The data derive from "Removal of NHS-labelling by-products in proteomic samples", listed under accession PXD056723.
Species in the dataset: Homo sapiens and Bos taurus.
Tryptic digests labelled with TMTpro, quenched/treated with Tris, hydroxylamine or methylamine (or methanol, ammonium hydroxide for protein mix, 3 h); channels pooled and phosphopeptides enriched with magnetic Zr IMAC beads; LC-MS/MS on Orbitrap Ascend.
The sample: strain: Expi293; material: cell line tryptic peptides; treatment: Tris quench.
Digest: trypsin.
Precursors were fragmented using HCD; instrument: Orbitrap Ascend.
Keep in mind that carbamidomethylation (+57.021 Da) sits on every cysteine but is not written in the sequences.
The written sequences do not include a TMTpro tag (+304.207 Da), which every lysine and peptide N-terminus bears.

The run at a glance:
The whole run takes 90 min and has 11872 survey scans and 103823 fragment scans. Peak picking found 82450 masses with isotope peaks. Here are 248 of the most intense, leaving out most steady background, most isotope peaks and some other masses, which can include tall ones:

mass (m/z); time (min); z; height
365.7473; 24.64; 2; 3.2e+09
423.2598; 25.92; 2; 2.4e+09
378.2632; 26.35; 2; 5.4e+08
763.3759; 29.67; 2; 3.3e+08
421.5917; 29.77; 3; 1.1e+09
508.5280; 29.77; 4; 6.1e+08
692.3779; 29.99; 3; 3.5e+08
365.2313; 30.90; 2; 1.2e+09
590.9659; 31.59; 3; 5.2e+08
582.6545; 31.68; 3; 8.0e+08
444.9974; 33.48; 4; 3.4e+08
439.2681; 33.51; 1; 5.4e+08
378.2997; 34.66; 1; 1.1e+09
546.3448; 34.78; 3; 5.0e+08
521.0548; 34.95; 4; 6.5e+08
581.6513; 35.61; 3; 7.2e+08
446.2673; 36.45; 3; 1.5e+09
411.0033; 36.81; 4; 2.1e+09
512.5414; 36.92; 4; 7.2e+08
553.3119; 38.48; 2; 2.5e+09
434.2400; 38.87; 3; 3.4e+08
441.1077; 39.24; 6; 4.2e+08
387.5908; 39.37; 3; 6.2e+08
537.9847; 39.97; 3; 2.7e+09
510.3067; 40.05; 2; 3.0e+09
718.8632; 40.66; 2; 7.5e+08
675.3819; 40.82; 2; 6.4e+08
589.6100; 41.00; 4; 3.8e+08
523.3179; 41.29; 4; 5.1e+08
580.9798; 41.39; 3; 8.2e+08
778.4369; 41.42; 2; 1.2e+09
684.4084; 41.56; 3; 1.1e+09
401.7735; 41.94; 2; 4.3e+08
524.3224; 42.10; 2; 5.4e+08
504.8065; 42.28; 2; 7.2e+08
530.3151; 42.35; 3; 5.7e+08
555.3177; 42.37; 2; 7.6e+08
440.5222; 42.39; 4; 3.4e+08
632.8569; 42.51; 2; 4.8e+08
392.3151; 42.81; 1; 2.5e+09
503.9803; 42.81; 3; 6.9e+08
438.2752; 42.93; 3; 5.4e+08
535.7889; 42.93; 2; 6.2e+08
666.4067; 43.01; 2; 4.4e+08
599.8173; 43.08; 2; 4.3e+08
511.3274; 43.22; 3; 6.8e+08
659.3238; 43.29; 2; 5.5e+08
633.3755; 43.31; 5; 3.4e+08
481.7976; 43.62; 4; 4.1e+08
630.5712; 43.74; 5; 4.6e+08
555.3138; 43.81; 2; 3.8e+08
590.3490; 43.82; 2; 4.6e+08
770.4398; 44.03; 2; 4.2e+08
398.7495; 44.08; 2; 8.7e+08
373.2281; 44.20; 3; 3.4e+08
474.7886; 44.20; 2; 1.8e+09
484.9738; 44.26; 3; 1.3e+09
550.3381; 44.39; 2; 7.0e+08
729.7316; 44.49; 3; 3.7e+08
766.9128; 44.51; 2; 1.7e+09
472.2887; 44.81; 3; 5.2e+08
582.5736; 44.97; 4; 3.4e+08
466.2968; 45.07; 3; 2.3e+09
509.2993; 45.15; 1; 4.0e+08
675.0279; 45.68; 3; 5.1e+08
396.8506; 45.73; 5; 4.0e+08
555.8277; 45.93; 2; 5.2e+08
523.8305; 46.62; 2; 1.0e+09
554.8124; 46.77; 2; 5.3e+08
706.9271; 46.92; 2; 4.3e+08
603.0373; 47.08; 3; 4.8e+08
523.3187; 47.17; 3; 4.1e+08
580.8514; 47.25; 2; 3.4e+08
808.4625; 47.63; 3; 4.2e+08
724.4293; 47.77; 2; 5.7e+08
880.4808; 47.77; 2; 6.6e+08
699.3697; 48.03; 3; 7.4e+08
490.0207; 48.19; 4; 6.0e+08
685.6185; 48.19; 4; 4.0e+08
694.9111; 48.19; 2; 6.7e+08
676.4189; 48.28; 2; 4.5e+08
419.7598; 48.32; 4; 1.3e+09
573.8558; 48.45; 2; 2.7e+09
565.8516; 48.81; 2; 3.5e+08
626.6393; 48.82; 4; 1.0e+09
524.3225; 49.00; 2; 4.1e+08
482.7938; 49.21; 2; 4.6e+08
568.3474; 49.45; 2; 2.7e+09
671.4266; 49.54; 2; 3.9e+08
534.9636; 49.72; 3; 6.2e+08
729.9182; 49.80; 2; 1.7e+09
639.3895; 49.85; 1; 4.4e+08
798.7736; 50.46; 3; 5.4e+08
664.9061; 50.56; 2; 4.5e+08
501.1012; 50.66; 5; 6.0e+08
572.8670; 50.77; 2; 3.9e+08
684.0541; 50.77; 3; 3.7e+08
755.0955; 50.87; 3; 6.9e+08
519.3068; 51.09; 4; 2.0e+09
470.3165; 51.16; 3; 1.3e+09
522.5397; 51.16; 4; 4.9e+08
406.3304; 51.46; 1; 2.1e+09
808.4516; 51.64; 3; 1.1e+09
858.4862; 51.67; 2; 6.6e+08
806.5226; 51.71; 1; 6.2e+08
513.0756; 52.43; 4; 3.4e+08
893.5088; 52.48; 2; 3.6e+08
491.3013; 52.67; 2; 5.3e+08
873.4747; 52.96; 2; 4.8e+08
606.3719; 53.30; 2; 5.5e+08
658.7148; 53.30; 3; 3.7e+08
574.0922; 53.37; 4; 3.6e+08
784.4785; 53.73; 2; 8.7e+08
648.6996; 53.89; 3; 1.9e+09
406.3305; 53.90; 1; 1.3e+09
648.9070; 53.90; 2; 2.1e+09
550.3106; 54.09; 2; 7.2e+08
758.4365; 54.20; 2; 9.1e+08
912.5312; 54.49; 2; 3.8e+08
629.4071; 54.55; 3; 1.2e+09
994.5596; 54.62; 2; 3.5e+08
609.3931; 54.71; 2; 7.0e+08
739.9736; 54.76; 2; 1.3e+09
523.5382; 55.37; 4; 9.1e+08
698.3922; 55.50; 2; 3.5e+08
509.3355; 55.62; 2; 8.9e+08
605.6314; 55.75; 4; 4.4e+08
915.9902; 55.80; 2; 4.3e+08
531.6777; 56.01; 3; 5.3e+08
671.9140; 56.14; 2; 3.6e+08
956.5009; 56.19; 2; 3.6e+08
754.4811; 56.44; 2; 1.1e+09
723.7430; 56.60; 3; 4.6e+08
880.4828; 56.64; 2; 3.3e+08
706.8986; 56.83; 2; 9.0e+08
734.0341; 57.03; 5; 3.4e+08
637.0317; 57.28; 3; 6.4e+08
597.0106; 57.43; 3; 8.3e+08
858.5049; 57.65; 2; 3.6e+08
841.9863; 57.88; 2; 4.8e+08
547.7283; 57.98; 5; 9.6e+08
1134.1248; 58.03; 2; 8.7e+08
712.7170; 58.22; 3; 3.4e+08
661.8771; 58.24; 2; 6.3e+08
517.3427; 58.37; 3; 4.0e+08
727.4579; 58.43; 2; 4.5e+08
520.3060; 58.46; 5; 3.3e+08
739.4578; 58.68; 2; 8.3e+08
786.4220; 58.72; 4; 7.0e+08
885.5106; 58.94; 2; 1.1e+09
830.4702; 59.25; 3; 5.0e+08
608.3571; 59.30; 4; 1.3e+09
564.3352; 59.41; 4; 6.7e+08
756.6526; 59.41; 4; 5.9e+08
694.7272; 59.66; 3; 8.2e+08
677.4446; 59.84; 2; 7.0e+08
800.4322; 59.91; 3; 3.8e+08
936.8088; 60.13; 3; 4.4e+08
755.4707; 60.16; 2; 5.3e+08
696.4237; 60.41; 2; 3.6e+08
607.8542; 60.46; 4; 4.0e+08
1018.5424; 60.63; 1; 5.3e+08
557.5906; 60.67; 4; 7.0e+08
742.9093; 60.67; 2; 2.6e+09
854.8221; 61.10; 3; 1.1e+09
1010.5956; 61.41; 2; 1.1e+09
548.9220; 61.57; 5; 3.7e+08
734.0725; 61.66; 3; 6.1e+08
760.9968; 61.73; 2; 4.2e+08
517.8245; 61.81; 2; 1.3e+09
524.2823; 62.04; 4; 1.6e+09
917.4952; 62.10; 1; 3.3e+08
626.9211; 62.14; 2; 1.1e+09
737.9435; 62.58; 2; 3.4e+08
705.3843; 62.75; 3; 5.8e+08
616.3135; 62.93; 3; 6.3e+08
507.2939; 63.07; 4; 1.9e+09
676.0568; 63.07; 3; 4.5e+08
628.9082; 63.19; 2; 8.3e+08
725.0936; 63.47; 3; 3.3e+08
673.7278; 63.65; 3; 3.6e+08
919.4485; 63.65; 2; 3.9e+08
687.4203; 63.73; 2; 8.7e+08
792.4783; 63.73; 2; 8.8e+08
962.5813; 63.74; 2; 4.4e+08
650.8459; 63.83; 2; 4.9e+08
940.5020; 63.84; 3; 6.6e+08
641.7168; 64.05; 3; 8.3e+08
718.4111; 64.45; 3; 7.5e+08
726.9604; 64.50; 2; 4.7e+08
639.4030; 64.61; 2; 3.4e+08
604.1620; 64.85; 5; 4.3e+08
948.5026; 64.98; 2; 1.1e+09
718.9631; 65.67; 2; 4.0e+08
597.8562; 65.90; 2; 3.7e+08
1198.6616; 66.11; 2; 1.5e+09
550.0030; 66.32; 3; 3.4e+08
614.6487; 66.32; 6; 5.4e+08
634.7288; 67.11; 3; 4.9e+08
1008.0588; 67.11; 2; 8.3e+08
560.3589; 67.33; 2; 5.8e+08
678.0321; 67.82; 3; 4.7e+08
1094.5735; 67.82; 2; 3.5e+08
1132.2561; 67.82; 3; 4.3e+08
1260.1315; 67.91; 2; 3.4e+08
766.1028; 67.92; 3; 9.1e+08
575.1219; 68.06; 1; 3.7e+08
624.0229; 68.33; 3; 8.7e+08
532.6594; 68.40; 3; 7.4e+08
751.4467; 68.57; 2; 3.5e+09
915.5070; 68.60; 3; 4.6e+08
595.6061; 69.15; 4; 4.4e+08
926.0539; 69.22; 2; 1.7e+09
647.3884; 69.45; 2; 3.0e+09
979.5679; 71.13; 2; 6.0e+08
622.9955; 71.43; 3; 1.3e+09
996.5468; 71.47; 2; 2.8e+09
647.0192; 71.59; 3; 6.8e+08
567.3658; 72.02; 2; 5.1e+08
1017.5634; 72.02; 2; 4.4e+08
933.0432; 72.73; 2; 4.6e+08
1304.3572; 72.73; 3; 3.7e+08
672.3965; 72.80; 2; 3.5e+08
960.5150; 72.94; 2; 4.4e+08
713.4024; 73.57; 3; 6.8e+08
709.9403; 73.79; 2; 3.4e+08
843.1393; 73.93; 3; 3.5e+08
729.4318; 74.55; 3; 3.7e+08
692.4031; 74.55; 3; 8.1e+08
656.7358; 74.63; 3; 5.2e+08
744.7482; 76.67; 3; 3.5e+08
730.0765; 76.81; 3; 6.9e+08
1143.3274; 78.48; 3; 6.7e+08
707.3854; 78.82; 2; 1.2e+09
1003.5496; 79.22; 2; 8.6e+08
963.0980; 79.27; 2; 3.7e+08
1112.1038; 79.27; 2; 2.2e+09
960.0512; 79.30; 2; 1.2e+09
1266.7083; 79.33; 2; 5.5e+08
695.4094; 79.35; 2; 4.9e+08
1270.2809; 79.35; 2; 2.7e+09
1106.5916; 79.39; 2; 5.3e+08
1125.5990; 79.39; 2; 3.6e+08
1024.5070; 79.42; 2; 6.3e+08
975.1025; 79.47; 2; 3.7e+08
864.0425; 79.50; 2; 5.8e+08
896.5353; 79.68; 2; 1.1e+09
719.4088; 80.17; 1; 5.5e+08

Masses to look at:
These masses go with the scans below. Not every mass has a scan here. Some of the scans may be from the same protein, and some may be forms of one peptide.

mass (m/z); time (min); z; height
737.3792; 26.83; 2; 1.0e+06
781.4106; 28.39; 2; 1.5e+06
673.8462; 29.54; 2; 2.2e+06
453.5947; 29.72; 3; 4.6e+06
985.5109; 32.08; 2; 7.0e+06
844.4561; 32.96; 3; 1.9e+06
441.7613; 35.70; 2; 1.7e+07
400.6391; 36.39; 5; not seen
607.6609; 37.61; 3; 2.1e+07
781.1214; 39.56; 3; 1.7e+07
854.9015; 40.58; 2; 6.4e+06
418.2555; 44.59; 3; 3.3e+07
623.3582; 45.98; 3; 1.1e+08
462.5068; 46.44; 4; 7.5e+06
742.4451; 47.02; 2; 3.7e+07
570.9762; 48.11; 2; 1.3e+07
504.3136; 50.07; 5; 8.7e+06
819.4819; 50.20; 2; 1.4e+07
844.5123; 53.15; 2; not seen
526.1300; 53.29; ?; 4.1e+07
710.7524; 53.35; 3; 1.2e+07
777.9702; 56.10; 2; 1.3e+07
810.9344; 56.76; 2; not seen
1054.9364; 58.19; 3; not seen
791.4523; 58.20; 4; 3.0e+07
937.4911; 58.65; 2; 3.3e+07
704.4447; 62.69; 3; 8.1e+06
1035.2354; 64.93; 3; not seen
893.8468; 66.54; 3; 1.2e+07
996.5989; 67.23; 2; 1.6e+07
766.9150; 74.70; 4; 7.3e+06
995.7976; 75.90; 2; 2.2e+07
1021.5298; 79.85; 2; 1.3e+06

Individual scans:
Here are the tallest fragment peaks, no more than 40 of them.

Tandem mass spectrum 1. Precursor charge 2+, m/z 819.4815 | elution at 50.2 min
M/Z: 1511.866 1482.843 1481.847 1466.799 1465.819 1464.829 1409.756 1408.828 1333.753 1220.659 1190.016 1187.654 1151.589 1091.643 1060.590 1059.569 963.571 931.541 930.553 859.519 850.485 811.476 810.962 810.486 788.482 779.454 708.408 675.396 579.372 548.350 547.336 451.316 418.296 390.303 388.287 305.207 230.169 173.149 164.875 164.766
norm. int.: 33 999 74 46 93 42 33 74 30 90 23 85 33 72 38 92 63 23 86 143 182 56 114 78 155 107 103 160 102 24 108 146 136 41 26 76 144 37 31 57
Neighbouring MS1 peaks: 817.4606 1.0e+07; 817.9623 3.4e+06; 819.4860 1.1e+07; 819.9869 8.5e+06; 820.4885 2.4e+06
Assignment: LEQIAAEQK
Posterior probability: 0.99
Competing matches: nothing close
Peak identities: 390.303 a1, 418.296 b1, 451.316 y1, 547.336 b2, 579.372 y2, 675.396 b3, 708.408 y3, 779.454 y4, 788.482 b4, 810.486 parent-H2O++, 810.962 parent-NH3++, 850.485 y5, 859.519 b5, 930.553 b6, 963.571 y6, 1091.643 y7, 1187.654 b8, 1220.659 y8

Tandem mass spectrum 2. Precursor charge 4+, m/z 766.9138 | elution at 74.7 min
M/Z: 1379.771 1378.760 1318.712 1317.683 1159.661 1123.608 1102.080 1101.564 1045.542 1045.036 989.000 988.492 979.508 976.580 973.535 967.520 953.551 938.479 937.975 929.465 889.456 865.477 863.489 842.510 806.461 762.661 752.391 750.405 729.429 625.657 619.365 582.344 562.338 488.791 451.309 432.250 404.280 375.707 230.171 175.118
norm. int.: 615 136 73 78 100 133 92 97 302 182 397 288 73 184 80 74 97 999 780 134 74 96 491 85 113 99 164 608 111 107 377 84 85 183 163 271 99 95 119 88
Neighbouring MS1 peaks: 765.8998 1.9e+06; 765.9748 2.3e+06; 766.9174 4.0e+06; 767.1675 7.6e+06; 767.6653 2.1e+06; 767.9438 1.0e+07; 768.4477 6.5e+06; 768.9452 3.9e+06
Assignment: VSQMLILTPFQGQGHGAQLLETVHR
Posterior probability: 0.90
Competing matches: nothing close
Peak identities: 175.118 y1, 404.280 b1, 619.365 b3, 625.657 y17+++, 750.405 b4, 762.661 parent-NH3++++, 863.489 b5, 889.456 y16++, 929.465 y17-NH3++, 937.975 y17++, 938.479 y17++ M+1, 976.580 b6, 979.508 y18-H2O++, 988.492 y18++, 989.000 y18++ M+1, 1045.036 y19++, 1045.542 y19++ M+1, 1101.564 y20++, 1123.608 y10, 1317.683 y12, 1318.712 b22-H2O++

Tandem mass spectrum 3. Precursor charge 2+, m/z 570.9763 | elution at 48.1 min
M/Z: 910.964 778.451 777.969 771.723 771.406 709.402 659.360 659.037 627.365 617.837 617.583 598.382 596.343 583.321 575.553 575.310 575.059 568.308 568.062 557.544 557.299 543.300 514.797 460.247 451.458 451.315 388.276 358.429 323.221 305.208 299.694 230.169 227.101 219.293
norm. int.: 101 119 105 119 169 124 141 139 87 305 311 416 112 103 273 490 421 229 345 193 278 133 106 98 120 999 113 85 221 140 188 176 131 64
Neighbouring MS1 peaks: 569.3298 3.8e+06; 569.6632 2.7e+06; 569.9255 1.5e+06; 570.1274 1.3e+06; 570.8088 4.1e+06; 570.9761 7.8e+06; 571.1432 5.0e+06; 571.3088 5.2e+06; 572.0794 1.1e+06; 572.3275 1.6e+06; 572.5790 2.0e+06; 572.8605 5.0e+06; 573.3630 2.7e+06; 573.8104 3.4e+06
Assignment: no reliable match

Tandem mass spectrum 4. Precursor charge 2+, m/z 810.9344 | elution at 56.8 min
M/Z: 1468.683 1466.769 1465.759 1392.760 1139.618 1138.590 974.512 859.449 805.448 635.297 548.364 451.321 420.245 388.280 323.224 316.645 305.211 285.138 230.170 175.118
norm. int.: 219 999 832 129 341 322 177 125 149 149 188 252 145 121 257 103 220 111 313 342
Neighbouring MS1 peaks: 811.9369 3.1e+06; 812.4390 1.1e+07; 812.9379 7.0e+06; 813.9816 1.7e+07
Assignment: unknown

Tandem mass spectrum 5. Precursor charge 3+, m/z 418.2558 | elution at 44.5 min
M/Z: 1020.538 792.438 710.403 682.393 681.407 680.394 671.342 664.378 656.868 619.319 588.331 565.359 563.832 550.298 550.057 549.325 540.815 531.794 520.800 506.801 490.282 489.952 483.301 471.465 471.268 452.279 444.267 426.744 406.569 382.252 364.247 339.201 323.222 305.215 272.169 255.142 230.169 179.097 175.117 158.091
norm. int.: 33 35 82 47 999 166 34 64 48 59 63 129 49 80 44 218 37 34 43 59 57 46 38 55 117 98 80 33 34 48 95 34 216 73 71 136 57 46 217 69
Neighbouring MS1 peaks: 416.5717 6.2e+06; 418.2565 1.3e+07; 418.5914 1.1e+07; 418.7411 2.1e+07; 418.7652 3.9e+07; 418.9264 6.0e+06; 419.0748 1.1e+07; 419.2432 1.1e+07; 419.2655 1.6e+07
Assignment: RVYEILR
Posterior probability: 0.60
Competing matches: nothing close
Peak identities: 158.091 y1-NH3, 175.117 y1, 305.215 whole tag, 426.744 b4++

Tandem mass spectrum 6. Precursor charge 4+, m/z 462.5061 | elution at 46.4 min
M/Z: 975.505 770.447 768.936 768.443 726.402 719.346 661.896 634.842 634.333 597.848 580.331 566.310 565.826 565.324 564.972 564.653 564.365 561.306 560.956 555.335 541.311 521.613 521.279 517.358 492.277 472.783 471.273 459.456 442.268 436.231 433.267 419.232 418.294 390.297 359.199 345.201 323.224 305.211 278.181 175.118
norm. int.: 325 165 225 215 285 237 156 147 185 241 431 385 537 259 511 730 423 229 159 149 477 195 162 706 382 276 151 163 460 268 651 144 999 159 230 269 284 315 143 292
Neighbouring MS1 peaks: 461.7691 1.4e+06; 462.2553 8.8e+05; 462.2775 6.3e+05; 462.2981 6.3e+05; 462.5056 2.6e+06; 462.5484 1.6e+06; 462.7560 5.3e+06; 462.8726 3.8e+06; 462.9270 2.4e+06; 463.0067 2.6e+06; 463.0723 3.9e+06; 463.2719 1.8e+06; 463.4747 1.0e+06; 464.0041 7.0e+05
Assignment: QFHFKDFNR
Posterior probability: 0.99
Competing matches: nothing close
Peak identities: 175.118 y1, 305.211 whole tag, 359.199 b3++, 433.267 b1, 436.231 y3, 471.273 b6+++, 492.277 y5++, 565.826 y6++, 580.331 b2, 634.333 y7++

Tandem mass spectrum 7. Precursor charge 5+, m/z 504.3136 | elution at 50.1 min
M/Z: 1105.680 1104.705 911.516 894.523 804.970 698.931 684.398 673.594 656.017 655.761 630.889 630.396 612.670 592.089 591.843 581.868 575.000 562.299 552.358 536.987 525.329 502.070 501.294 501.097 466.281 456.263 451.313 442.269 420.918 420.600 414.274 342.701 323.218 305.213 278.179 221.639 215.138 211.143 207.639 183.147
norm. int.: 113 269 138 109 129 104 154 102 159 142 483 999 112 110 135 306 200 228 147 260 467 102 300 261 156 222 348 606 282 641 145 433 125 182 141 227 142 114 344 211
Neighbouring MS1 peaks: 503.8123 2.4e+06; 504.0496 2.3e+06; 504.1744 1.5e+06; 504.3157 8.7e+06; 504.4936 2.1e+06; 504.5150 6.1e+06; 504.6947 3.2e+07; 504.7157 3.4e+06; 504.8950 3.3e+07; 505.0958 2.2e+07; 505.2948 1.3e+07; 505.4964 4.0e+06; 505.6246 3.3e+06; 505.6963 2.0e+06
Assignment: no peptide assigned

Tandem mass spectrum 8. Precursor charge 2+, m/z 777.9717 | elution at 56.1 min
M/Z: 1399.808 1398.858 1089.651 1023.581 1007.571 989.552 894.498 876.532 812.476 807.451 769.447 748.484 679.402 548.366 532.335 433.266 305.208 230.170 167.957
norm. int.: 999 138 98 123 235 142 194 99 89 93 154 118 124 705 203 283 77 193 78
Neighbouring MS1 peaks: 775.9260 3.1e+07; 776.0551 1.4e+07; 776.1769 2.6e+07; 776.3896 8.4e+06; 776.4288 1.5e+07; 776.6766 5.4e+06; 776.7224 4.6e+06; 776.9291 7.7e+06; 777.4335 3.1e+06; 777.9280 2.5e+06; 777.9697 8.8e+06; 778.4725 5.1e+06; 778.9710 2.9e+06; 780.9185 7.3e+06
Assignment: QVFQSLPK
Posterior probability: 0.99
Competing matches: nothing close
Peak identities: 305.208 whole tag, 433.266 b1, 532.335 b2, 548.366 y2, 679.402 b3, 748.484 y4, 769.447 parent-NH3++, 807.451 b4, 876.532 y5, 894.498 b5, 989.552 b6-H2O, 1007.571 b6

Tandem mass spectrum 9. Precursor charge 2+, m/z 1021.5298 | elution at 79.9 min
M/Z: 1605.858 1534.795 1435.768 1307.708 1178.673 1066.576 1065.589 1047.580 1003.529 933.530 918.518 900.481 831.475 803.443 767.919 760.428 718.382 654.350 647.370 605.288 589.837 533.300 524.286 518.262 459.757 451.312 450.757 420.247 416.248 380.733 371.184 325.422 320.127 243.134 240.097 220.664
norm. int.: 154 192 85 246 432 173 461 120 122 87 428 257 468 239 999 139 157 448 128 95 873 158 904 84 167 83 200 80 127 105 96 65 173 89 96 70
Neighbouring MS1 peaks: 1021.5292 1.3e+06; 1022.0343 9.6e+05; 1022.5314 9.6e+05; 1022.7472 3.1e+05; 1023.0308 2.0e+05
Assignment: DINLASFIEQVAVSMT
Posterior probability: 0.99
Competing matches: nothing close
Peak identities: 320.127 y3-H2O, 420.247 b1, 518.262 int FIEQ, 647.370 b3, 831.475 b5, 918.518 b6, 1047.580 b7-H2O, 1065.589 b7, 1178.673 b8, 1307.708 b9, 1435.768 b10, 1605.858 b12

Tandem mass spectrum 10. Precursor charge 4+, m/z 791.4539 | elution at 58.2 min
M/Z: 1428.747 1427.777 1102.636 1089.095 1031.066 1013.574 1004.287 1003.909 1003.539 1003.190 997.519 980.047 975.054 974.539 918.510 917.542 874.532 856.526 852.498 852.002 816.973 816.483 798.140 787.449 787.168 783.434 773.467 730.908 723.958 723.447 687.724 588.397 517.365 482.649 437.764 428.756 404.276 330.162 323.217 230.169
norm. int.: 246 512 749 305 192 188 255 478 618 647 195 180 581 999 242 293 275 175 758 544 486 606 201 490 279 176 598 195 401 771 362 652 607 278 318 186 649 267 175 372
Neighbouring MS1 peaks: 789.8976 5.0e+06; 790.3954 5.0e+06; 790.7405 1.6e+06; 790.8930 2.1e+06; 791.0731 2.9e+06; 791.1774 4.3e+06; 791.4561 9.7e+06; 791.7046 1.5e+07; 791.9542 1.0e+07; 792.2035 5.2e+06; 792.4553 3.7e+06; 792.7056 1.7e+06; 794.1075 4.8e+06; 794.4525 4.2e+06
Assignment: VLAGQTLDINMAGEPKPDRPK
Posterior probability: 0.99
Competing matches: nothing close
Peak identities: 330.162 int TLD, 404.276 b1, 482.649 y7+++, 517.365 b2, 588.397 b3, 687.724 y13+++, 723.447 y7++, 773.467 b5, 816.483 y9++, 852.002 y10++, 852.498 y10++ M+1, 856.526 b6-H2O, 874.532 b6, 917.542 y11++, 974.539 y12++, 1031.066 y13++, 1102.636 b8

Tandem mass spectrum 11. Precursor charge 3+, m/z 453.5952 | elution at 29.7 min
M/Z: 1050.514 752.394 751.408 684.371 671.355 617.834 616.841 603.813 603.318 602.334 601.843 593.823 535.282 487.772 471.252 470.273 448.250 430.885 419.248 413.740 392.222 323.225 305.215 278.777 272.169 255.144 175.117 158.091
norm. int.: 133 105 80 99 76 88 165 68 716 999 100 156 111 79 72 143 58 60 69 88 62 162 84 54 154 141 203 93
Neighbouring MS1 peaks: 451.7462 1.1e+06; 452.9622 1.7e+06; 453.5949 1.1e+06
Assignment: DRVGQNLPR
Posterior probability: 0.99
Competing matches: nothing close
Peak identities: 158.091 y1-NH3, 175.117 y1, 255.144 y2-NH3, 272.169 y2, 392.222 y7++, 470.273 y8++, 684.371 y6

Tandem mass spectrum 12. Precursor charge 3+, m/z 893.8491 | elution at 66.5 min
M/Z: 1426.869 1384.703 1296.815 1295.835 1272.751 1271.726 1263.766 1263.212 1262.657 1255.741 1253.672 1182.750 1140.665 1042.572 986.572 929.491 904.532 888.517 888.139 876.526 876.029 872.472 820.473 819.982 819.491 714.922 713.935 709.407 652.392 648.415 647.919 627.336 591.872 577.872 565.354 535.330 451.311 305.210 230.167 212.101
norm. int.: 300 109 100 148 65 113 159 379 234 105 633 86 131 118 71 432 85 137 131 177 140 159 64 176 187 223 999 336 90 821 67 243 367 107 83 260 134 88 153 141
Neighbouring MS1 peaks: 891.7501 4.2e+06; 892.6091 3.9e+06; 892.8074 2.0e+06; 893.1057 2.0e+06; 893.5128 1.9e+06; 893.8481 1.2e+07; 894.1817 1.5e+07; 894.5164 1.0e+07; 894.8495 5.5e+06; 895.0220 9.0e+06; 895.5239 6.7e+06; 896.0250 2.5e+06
Assignment: FKGQILMPNIGYGSNK
Posterior probability: 0.99
Competing matches: nothing close
Peak identities: 212.101 int PN, 305.210 whole tag, 451.311 y1, 535.330 b4++, 565.354 y2, 591.872 b5++, 627.336 y9++, 648.415 b6++, 652.392 y3, 709.407 y4, 713.935 b7++, 819.491 b9++, 872.472 y5, 876.029 b10++, 876.526 b10++ M+1, 904.532 b11++, 929.491 y6, 1042.572 y7, 1182.750 b5, 1253.672 y9, 1295.835 b6, 1384.703 y10, 1426.869 b7

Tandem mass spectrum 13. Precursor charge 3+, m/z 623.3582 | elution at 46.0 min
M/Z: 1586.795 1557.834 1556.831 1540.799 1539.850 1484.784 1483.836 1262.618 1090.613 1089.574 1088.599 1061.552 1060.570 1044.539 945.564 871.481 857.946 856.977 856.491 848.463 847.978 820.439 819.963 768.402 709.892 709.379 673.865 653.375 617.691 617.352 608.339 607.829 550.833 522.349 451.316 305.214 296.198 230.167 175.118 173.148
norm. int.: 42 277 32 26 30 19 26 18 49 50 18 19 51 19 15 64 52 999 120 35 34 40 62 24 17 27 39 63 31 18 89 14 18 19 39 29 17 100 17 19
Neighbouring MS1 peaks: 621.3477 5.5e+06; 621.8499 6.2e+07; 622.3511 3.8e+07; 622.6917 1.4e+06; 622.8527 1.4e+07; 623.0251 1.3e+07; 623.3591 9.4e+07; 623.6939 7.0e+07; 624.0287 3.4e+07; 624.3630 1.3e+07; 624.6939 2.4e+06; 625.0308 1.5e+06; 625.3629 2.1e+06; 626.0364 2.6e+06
Assignment: SKFEDMAK
Posterior probability: 0.60
Competing matches: SKFDEMAK (prob. 0.25)
The evidence is split between these peptides.
Peak identities (first sequence): 305.214 whole tag, 451.316 y1, 522.349 y2, 550.833 b4++, 608.339 b5++, 617.352 parent-H2O+++, 617.691 parent-NH3+++, 673.865 b6++, 709.379 b7++, 1044.539 y6

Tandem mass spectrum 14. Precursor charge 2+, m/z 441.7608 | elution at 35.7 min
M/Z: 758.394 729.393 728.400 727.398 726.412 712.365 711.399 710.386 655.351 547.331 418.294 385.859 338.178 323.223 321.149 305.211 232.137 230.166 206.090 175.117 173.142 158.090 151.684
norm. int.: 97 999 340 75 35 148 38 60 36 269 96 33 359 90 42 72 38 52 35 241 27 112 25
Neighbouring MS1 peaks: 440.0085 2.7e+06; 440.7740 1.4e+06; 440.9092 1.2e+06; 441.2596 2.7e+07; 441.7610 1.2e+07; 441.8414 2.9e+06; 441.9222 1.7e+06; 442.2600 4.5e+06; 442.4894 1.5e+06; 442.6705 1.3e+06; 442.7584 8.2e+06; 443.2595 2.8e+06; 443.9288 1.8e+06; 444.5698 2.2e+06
Assignment: unassigned

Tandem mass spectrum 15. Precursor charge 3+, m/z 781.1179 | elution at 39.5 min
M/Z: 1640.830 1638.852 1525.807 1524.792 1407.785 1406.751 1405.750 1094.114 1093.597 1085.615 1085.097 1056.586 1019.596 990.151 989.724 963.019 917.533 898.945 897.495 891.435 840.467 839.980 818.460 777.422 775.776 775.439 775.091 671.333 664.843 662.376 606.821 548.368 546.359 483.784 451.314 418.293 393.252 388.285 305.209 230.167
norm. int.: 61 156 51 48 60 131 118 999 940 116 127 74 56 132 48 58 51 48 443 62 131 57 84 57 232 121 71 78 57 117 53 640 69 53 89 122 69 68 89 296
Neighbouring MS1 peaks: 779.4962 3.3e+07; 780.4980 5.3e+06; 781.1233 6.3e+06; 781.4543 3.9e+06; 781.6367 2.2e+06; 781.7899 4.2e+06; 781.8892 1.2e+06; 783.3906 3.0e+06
Assignment: LQASNVTNKNDPK
Posterior probability: 0.99
Competing matches: nothing close
Peak identities: 305.209 whole tag, 418.293 b1, 451.314 y1, 546.359 b2, 548.368 y2, 662.376 int KND, 775.439 parent-NH3+++, 775.776 parent-NH3+++ M+1, 818.460 b5, 839.980 b10++, 897.495 b11++, 917.533 b6, 1407.785 y7-NH3

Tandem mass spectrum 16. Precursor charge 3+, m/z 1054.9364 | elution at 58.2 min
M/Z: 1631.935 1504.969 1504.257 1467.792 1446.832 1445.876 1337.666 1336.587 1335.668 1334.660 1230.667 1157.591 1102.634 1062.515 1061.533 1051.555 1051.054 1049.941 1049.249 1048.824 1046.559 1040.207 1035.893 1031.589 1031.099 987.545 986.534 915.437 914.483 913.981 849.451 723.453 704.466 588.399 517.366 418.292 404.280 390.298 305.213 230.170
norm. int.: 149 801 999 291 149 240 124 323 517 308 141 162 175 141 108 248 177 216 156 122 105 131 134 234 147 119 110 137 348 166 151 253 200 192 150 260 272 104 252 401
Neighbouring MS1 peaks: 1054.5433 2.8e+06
The same neutral mass as scan 10, in a different charge state and at about the same time. Shared peaks include that scan's b1, b2, b3, b8 and y7++.
Assignment: VLAGQTLDINMAGEPKPDRPK
Posterior probability: 0.90
Competing matches: nothing close
Peak identities: 305.213 whole tag, 404.280 b1, 517.366 b2, 588.399 b3, 704.466 y3, 723.453 y7++, 1031.099 y13++, 1049.249 parent-NH3+++, 1102.634 b8

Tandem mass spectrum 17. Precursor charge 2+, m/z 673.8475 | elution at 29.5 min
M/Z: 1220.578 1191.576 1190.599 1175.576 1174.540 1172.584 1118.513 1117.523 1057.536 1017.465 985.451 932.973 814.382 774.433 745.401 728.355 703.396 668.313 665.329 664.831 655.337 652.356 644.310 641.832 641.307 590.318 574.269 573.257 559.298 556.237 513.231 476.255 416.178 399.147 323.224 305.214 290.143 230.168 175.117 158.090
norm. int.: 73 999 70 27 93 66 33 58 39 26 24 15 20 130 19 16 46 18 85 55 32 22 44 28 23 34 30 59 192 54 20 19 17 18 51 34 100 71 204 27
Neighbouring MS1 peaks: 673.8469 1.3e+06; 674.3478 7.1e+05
Assignment: GGNGLAPGEDR
Posterior probability: 0.99
Competing matches: nothing close
Peak identities: 158.090 y1-NH3, 175.117 y1, 290.143 y2, 305.214 whole tag, 399.147 int PGED, 556.237 y5-NH3, 573.257 y5, 590.318 b4, 664.831 parent-H2O++, 665.329 parent-NH3++, 703.396 b5, 774.433 b6, 814.382 y8, 985.451 y10, 1057.536 b9, 1172.584 b10

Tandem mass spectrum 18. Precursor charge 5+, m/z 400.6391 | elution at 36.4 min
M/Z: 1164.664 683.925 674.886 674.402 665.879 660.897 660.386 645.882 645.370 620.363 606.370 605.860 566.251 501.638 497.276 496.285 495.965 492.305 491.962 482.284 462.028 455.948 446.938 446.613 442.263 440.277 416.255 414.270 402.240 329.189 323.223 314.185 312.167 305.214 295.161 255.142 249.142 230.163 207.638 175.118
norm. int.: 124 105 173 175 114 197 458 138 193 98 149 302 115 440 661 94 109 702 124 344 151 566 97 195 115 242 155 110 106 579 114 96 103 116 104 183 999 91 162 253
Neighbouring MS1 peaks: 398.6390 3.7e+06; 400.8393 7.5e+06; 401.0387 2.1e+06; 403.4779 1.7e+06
Assignment: no reliable match

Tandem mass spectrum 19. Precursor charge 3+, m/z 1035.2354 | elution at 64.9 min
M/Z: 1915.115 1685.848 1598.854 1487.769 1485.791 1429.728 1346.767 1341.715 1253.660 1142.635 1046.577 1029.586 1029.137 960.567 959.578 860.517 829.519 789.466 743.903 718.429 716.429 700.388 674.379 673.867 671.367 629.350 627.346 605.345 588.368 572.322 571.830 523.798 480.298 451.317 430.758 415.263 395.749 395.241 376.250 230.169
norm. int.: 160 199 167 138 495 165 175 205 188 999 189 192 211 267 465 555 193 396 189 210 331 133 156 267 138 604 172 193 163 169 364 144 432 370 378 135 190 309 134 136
Assignment: AAASLAAVSGTAAASLGSAQPTDLGAHK isolated at M+1
Posterior probability: 0.99
Competing matches: nothing close
Peak identities: 376.250 b1, 415.263 y5++, 451.317 y1, 571.830 y8++, 588.368 y2, 605.345 b4, 627.346 y9-NH3++, 671.367 y10++, 716.429 y4, 718.429 b5, 789.466 b6, 829.519 y5, 860.517 b7, 959.578 b8, 1142.635 y8, 1253.660 y9-NH3, 1341.715 y10, 1346.767 b13, 1485.791 y12, 1598.854 y13

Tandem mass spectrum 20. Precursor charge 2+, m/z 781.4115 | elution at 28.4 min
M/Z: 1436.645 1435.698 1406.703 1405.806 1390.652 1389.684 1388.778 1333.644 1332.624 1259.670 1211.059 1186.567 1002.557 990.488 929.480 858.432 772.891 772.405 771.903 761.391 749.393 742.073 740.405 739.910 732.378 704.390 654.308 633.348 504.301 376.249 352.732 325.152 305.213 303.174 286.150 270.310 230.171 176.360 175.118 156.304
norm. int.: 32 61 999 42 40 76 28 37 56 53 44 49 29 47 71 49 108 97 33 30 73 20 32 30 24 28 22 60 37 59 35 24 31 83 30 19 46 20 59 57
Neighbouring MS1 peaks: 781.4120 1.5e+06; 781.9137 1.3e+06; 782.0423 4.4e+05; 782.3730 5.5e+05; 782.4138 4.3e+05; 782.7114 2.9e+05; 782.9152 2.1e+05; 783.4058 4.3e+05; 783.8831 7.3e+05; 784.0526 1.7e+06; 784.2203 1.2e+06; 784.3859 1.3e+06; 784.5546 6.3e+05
Assignment: AQEAGLQQEQR
Posterior probability: 0.99
Competing matches: nothing close
Peak identities: 175.118 y1, 286.150 y2-NH3, 303.174 y2, 305.213 whole tag, 376.249 b1, 504.301 b2, 633.348 b3, 704.390 b4, 772.405 parent-H2O++, 772.891 parent-NH3++, 858.432 y7, 929.480 y8, 1002.557 b7, 1186.567 y10, 1259.670 b9

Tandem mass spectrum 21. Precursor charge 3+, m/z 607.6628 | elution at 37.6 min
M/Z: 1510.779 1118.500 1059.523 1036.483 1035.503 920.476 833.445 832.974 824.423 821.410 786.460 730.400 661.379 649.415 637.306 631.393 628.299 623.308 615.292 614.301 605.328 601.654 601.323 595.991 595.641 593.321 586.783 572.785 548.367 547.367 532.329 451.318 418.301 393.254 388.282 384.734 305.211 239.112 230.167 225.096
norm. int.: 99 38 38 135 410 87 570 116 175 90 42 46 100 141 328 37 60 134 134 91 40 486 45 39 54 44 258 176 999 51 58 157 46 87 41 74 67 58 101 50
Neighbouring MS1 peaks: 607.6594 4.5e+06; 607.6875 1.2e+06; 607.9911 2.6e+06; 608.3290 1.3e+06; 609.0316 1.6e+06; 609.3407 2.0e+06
Assignment: LNECVDHTPK
Posterior probability: 0.99
Competing matches: nothing close
Peak identities: 239.112 int HT, 305.211 whole tag, 384.734 y4-H2O++, 451.318 y1, 548.367 y2, 586.783 b7++, 601.654 parent-H2O+++, 628.299 b8-H2O++, 637.306 b8++, 649.415 y3, 661.379 b3, 821.410 b4, 920.476 b5, 1035.503 b6

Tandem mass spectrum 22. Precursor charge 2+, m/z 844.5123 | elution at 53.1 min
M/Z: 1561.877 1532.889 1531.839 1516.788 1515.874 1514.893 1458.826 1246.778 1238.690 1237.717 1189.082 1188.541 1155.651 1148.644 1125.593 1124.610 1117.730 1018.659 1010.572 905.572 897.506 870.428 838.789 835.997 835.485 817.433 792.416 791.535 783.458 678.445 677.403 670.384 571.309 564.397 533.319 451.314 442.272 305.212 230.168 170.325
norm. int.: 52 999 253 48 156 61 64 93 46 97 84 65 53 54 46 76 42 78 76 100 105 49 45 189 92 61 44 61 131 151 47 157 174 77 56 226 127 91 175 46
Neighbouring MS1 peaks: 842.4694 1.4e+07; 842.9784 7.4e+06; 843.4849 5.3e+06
Assignment: HEVININLK
Posterior probability: 0.99
Competing matches: nothing close
Peak identities: 305.212 whole tag, 442.272 b1, 451.314 y1, 564.397 y2, 571.309 b2, 670.384 b3, 678.445 y3, 783.458 b4, 791.535 y4, 835.997 parent-NH3++, 897.506 b5, 905.572 y5, 1018.659 y6, 1117.730 y7, 1237.717 b8, 1246.778 y8

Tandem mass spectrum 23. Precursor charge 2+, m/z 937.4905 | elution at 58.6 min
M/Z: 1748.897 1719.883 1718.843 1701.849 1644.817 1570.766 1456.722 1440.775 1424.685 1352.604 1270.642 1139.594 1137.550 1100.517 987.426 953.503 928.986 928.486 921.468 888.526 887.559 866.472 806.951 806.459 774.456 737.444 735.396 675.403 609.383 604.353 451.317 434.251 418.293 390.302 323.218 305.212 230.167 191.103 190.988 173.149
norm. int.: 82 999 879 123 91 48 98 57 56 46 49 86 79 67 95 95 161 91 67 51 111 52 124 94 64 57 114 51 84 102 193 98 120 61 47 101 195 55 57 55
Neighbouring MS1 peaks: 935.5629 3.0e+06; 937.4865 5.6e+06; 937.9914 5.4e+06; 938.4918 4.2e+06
Assignment: LGEMWSEQSAK
Posterior probability: 0.99
Competing matches: nothing close
Peak identities: 305.212 whole tag, 390.302 a1, 418.293 b1, 451.317 y1, 604.353 b3, 609.383 y3, 735.396 b4, 737.444 y4, 866.472 y5, 921.468 b5, 928.486 parent-H2O++, 928.986 parent-NH3++, 953.503 y6, 1137.550 b7, 1139.594 y7, 1270.642 y8, 1456.722 y10

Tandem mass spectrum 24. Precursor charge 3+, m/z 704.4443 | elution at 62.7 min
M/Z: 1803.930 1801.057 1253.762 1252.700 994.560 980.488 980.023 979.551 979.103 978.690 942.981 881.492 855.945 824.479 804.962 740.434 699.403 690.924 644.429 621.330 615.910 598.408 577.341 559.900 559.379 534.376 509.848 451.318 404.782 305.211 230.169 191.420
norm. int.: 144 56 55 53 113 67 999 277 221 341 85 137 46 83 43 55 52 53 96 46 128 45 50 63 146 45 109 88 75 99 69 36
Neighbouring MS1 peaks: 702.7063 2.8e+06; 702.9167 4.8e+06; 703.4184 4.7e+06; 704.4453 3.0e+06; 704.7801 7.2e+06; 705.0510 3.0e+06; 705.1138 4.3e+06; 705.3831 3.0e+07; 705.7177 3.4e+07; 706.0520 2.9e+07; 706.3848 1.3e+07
Assignment: AKPLVLGPEFK
Posterior probability: 0.99
Competing matches: nothing close
Peak identities: 305.211 whole tag, 404.782 b2++, 451.318 y1, 509.848 b4++, 559.379 b5++, 615.910 b6++, 644.429 b7++, 824.479 y4, 881.492 y5

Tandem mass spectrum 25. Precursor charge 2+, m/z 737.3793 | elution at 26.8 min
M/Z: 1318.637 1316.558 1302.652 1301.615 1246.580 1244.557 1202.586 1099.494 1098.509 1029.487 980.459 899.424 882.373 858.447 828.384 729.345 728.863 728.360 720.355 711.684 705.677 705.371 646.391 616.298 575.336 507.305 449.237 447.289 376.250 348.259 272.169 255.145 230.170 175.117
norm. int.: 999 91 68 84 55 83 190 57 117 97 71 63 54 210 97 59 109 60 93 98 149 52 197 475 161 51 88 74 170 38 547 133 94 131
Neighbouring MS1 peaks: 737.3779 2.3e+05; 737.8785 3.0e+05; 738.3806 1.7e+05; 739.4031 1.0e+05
Assignment: AAQAPDGASEPR
Posterior probability: 0.99
Competing matches: nothing close
Peak identities: 175.117 y1, 255.145 y2-NH3, 272.169 y2, 348.259 a1, 376.250 b1, 447.289 b2, 575.336 b3, 616.298 y6, 646.391 b4, 728.360 parent-H2O++, 728.863 parent-NH3++, 828.384 y8, 858.447 b6, 882.373 y9-NH3, 899.424 y9, 1098.509 y11, 1202.586 b10

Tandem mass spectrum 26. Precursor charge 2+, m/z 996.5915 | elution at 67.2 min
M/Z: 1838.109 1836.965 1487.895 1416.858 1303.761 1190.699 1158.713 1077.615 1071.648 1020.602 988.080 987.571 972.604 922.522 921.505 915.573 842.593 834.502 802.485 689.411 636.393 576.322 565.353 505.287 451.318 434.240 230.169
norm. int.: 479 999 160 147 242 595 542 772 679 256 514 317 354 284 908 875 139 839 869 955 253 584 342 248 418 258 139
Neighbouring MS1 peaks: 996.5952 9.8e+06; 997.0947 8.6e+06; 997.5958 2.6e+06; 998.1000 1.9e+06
Assignment: EAALILGVSPTANK
Posterior probability: 0.99
Competing matches: nothing close
Peak identities: 451.318 y1, 505.287 b2, 565.353 y2, 576.322 b3, 636.393 y3, 689.411 b4, 802.485 b5, 834.502 y5, 915.573 b6, 972.604 b7, 987.571 parent-H2O++, 988.080 parent-NH3++, 1020.602 y7, 1071.648 b8, 1077.615 y8, 1158.713 b9, 1190.699 y9, 1303.761 y10, 1416.858 y11, 1487.895 y12

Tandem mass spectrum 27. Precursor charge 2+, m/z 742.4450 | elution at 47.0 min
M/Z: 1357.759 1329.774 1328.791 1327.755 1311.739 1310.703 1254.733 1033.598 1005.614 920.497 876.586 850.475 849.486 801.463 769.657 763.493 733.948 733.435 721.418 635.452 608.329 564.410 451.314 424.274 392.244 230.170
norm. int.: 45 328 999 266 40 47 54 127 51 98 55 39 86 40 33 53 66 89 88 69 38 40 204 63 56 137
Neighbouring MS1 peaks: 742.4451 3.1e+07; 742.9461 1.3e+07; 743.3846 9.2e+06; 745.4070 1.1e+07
Assignment: SSELQAIK
Posterior probability: 0.99
Competing matches: nothing close
Peak identities: 392.244 b1, 451.314 y1, 564.410 y2, 608.329 b3, 635.452 y3, 721.418 b4, 733.435 parent-H2O++, 733.948 parent-NH3++, 763.493 y4, 876.586 y5, 920.497 b6, 1005.614 y6, 1033.598 b7

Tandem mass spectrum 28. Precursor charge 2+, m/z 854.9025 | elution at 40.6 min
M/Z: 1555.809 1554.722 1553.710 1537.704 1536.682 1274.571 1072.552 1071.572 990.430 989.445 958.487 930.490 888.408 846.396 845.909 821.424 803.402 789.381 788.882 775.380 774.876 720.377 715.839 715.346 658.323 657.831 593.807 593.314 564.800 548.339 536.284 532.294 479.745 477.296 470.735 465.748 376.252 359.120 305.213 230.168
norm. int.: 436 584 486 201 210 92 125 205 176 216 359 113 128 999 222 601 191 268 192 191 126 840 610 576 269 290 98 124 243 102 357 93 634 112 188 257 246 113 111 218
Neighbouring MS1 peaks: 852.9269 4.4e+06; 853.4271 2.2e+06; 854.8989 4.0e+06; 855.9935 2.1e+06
Assignment: TENATGPSSCPQR
Posterior probability: 0.60
Competing matches: nothing close
Peak identities: 305.213 whole tag, 720.377 b4, 821.424 b5, 845.909 parent-H2O++, 846.396 parent-NH3++, 888.408 y8, 958.487 b7-NH3, 989.445 y9

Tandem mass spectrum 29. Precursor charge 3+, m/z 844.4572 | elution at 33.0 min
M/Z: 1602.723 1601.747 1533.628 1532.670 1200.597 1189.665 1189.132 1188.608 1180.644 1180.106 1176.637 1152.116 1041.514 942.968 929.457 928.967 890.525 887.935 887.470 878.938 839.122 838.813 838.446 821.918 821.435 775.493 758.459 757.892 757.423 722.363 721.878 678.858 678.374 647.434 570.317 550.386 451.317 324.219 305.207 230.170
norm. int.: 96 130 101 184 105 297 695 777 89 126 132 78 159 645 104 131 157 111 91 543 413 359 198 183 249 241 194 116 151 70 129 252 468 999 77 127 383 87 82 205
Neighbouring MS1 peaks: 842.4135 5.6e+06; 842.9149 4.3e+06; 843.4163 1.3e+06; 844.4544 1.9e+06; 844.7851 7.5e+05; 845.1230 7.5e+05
Assignment: EKGSETDSAQDQPVK
Posterior probability: 0.99
Competing matches: nothing close
Peak identities: 324.219 y3++, 451.317 y1, 550.386 y2, 570.317 b5++, 647.434 y3, 678.374 b7++, 721.878 b8++, 758.459 y4-NH3, 775.493 y4, 821.435 b10++, 838.446 parent-H2O+++, 878.938 b11++, 890.525 y5, 942.968 b12++, 1176.637 y8

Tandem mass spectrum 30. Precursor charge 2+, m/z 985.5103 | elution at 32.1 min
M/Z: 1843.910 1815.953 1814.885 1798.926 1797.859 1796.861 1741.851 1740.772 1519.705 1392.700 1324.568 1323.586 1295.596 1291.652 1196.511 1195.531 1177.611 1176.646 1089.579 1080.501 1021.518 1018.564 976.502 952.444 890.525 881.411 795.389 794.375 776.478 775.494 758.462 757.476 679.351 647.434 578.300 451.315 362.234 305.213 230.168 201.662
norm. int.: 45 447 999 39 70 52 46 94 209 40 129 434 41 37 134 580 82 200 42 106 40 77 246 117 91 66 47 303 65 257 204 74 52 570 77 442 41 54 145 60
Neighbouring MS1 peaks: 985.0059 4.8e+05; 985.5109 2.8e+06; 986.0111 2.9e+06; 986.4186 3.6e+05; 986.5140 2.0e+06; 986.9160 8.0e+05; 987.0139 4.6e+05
Relative to scan 29, this peptide measures about 561.34 Da lighter. Recurring here: scan 29's y1, y3, y4, y5 and y8.
Assignment: GSETDSAQDQPVK
Posterior probability: 0.99
Competing matches: nothing close
Peak identities: 305.213 whole tag, 362.234 b1, 451.315 y1, 578.300 b3, 647.434 y3, 679.351 b4, 758.462 y4-NH3, 775.494 y4, 794.375 b5, 881.411 b6, 890.525 y5, 952.444 b7, 976.502 parent-H2O++, 1018.564 y6, 1080.501 b8, 1176.646 y8, 1195.531 b9, 1295.596 a10, 1323.586 b10, 1392.700 y10, 1519.705 b12

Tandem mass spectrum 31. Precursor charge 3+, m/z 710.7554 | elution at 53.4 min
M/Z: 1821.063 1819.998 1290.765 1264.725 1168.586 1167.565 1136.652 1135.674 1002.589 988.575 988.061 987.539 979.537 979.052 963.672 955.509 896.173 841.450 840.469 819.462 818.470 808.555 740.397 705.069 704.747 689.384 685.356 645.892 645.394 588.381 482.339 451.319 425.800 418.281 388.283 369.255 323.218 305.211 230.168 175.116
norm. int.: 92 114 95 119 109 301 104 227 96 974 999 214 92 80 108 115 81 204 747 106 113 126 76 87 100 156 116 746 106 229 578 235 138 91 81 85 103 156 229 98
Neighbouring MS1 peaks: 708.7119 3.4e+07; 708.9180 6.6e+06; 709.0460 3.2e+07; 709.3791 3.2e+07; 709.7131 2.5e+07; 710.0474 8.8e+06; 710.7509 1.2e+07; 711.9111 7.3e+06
Assignment: KLLPDDPYEK
Posterior probability: 0.99
Competing matches: nothing close
Peak identities: 305.211 whole tag, 369.255 b1++, 425.800 b2++, 451.319 y1, 482.339 b3++, 588.381 b5++, 645.892 b6++, 704.747 parent-H2O+++, 705.069 parent-NH3+++, 840.469 y4, 955.509 y5, 963.672 b3, 1167.565 y7, 1290.765 b6

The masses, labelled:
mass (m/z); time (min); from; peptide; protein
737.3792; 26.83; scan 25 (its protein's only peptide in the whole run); AAQAPDGASEPR; BCR (rests on one peptide)
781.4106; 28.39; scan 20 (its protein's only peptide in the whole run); AQEAGLQQEQR; ZGPAT (rests on one peptide)
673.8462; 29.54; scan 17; GGNGLAPGEDR; GALNT7
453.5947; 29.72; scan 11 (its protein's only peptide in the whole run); DRVGQNLPR; AAR2 (rests on one peptide)
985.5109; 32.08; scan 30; GSETDSAQDQPVK; NMT1
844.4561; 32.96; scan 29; EKGSETDSAQDQPVK; NMT1
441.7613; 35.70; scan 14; unassigned; -
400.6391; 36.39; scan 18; unassigned; -
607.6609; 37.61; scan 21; LNECVDHTPK; GSTO1
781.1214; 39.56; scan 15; LQASNVTNKNDPK; RALY
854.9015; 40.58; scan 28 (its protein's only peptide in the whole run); TENATGPSSCPQR (uncertain); PHF12, if the peptide is right (rests on one peptide)
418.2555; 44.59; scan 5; RVYEILR (uncertain); HAT1, if the peptide is right
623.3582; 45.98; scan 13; SKFEDMAK (uncertain); HMGB2, if the peptide is right
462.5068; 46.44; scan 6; QFHFKDFNR; PCBD1
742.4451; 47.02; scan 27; SSELQAIK; RALY
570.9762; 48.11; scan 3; unassigned; -
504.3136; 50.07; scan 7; unassigned; -
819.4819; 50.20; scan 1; LEQIAAEQK; RALY
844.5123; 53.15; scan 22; HEVININLK; GSTO1
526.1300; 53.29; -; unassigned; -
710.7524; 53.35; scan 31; KLLPDDPYEK; GSTO1
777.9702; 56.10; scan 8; QVFQSLPK; DNAJC19
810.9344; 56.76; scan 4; unassigned; -
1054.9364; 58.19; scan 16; VLAGQTLDINMAGEPKPDRPK; RALY
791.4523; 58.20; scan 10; VLAGQTLDINMAGEPKPDRPK; RALY
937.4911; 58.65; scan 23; LGEMWSEQSAK; HMGB2
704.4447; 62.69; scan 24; AKPLVLGPEFK; GALNT7
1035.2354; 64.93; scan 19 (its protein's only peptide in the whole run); AAASLAAVSGTAAASLGSAQPTDLGAHK isolated at M+1; IRF2BP2 (rests on one peptide)
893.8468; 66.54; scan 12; FKGQILMPNIGYGSNK; RPL32
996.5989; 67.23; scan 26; EAALILGVSPTANK; DNAJC19
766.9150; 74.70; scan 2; VSQMLILTPFQGQGHGAQLLETVHR; HAT1
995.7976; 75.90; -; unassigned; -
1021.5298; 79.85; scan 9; DINLASFIEQVAVSMT; PCBD1

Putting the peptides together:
- Scans 1, 10, 15, 16 and 27: 4 peptides of RNA-binding protein Raly (RALY, Q9UKM9). These scans cover residues 5-17, 79-99, 184-191 and 208-216 of its 306 residues.
- Scans 6 and 9: 2 peptides of Pterin-4-alpha-carbinolamine dehydratase (PCBD1, P61457). These scans cover residues 37-45 and 89-104 of its 104 residues.
- Scans 8 and 26: 2 peptides of Mitochondrial import inner membrane translocase subunit TIM14 (DNAJC19, Q96DA6). These scans cover residues 35-42 and 62-75 of its 116 residues.
- Scans 17 and 24: 2 peptides of N-acetylgalactosaminyltransferase 7 (GALNT7, Q86SF2). These scans cover residues 55-65 and 153-163 of its 657 residues.
- Scans 21, 22 and 31: 3 peptides of Glutathione S-transferase omega-1 (GSTO1, P78417). These scans cover residues 49-57, 101-110 and 189-198 of its 241 residues.
- Scans 29 and 30: 2 peptides of Glycylpeptide N-tetradecanoyltransferase 1 (NMT1, P30419). These scans cover residues 66-80 of its 496 residues.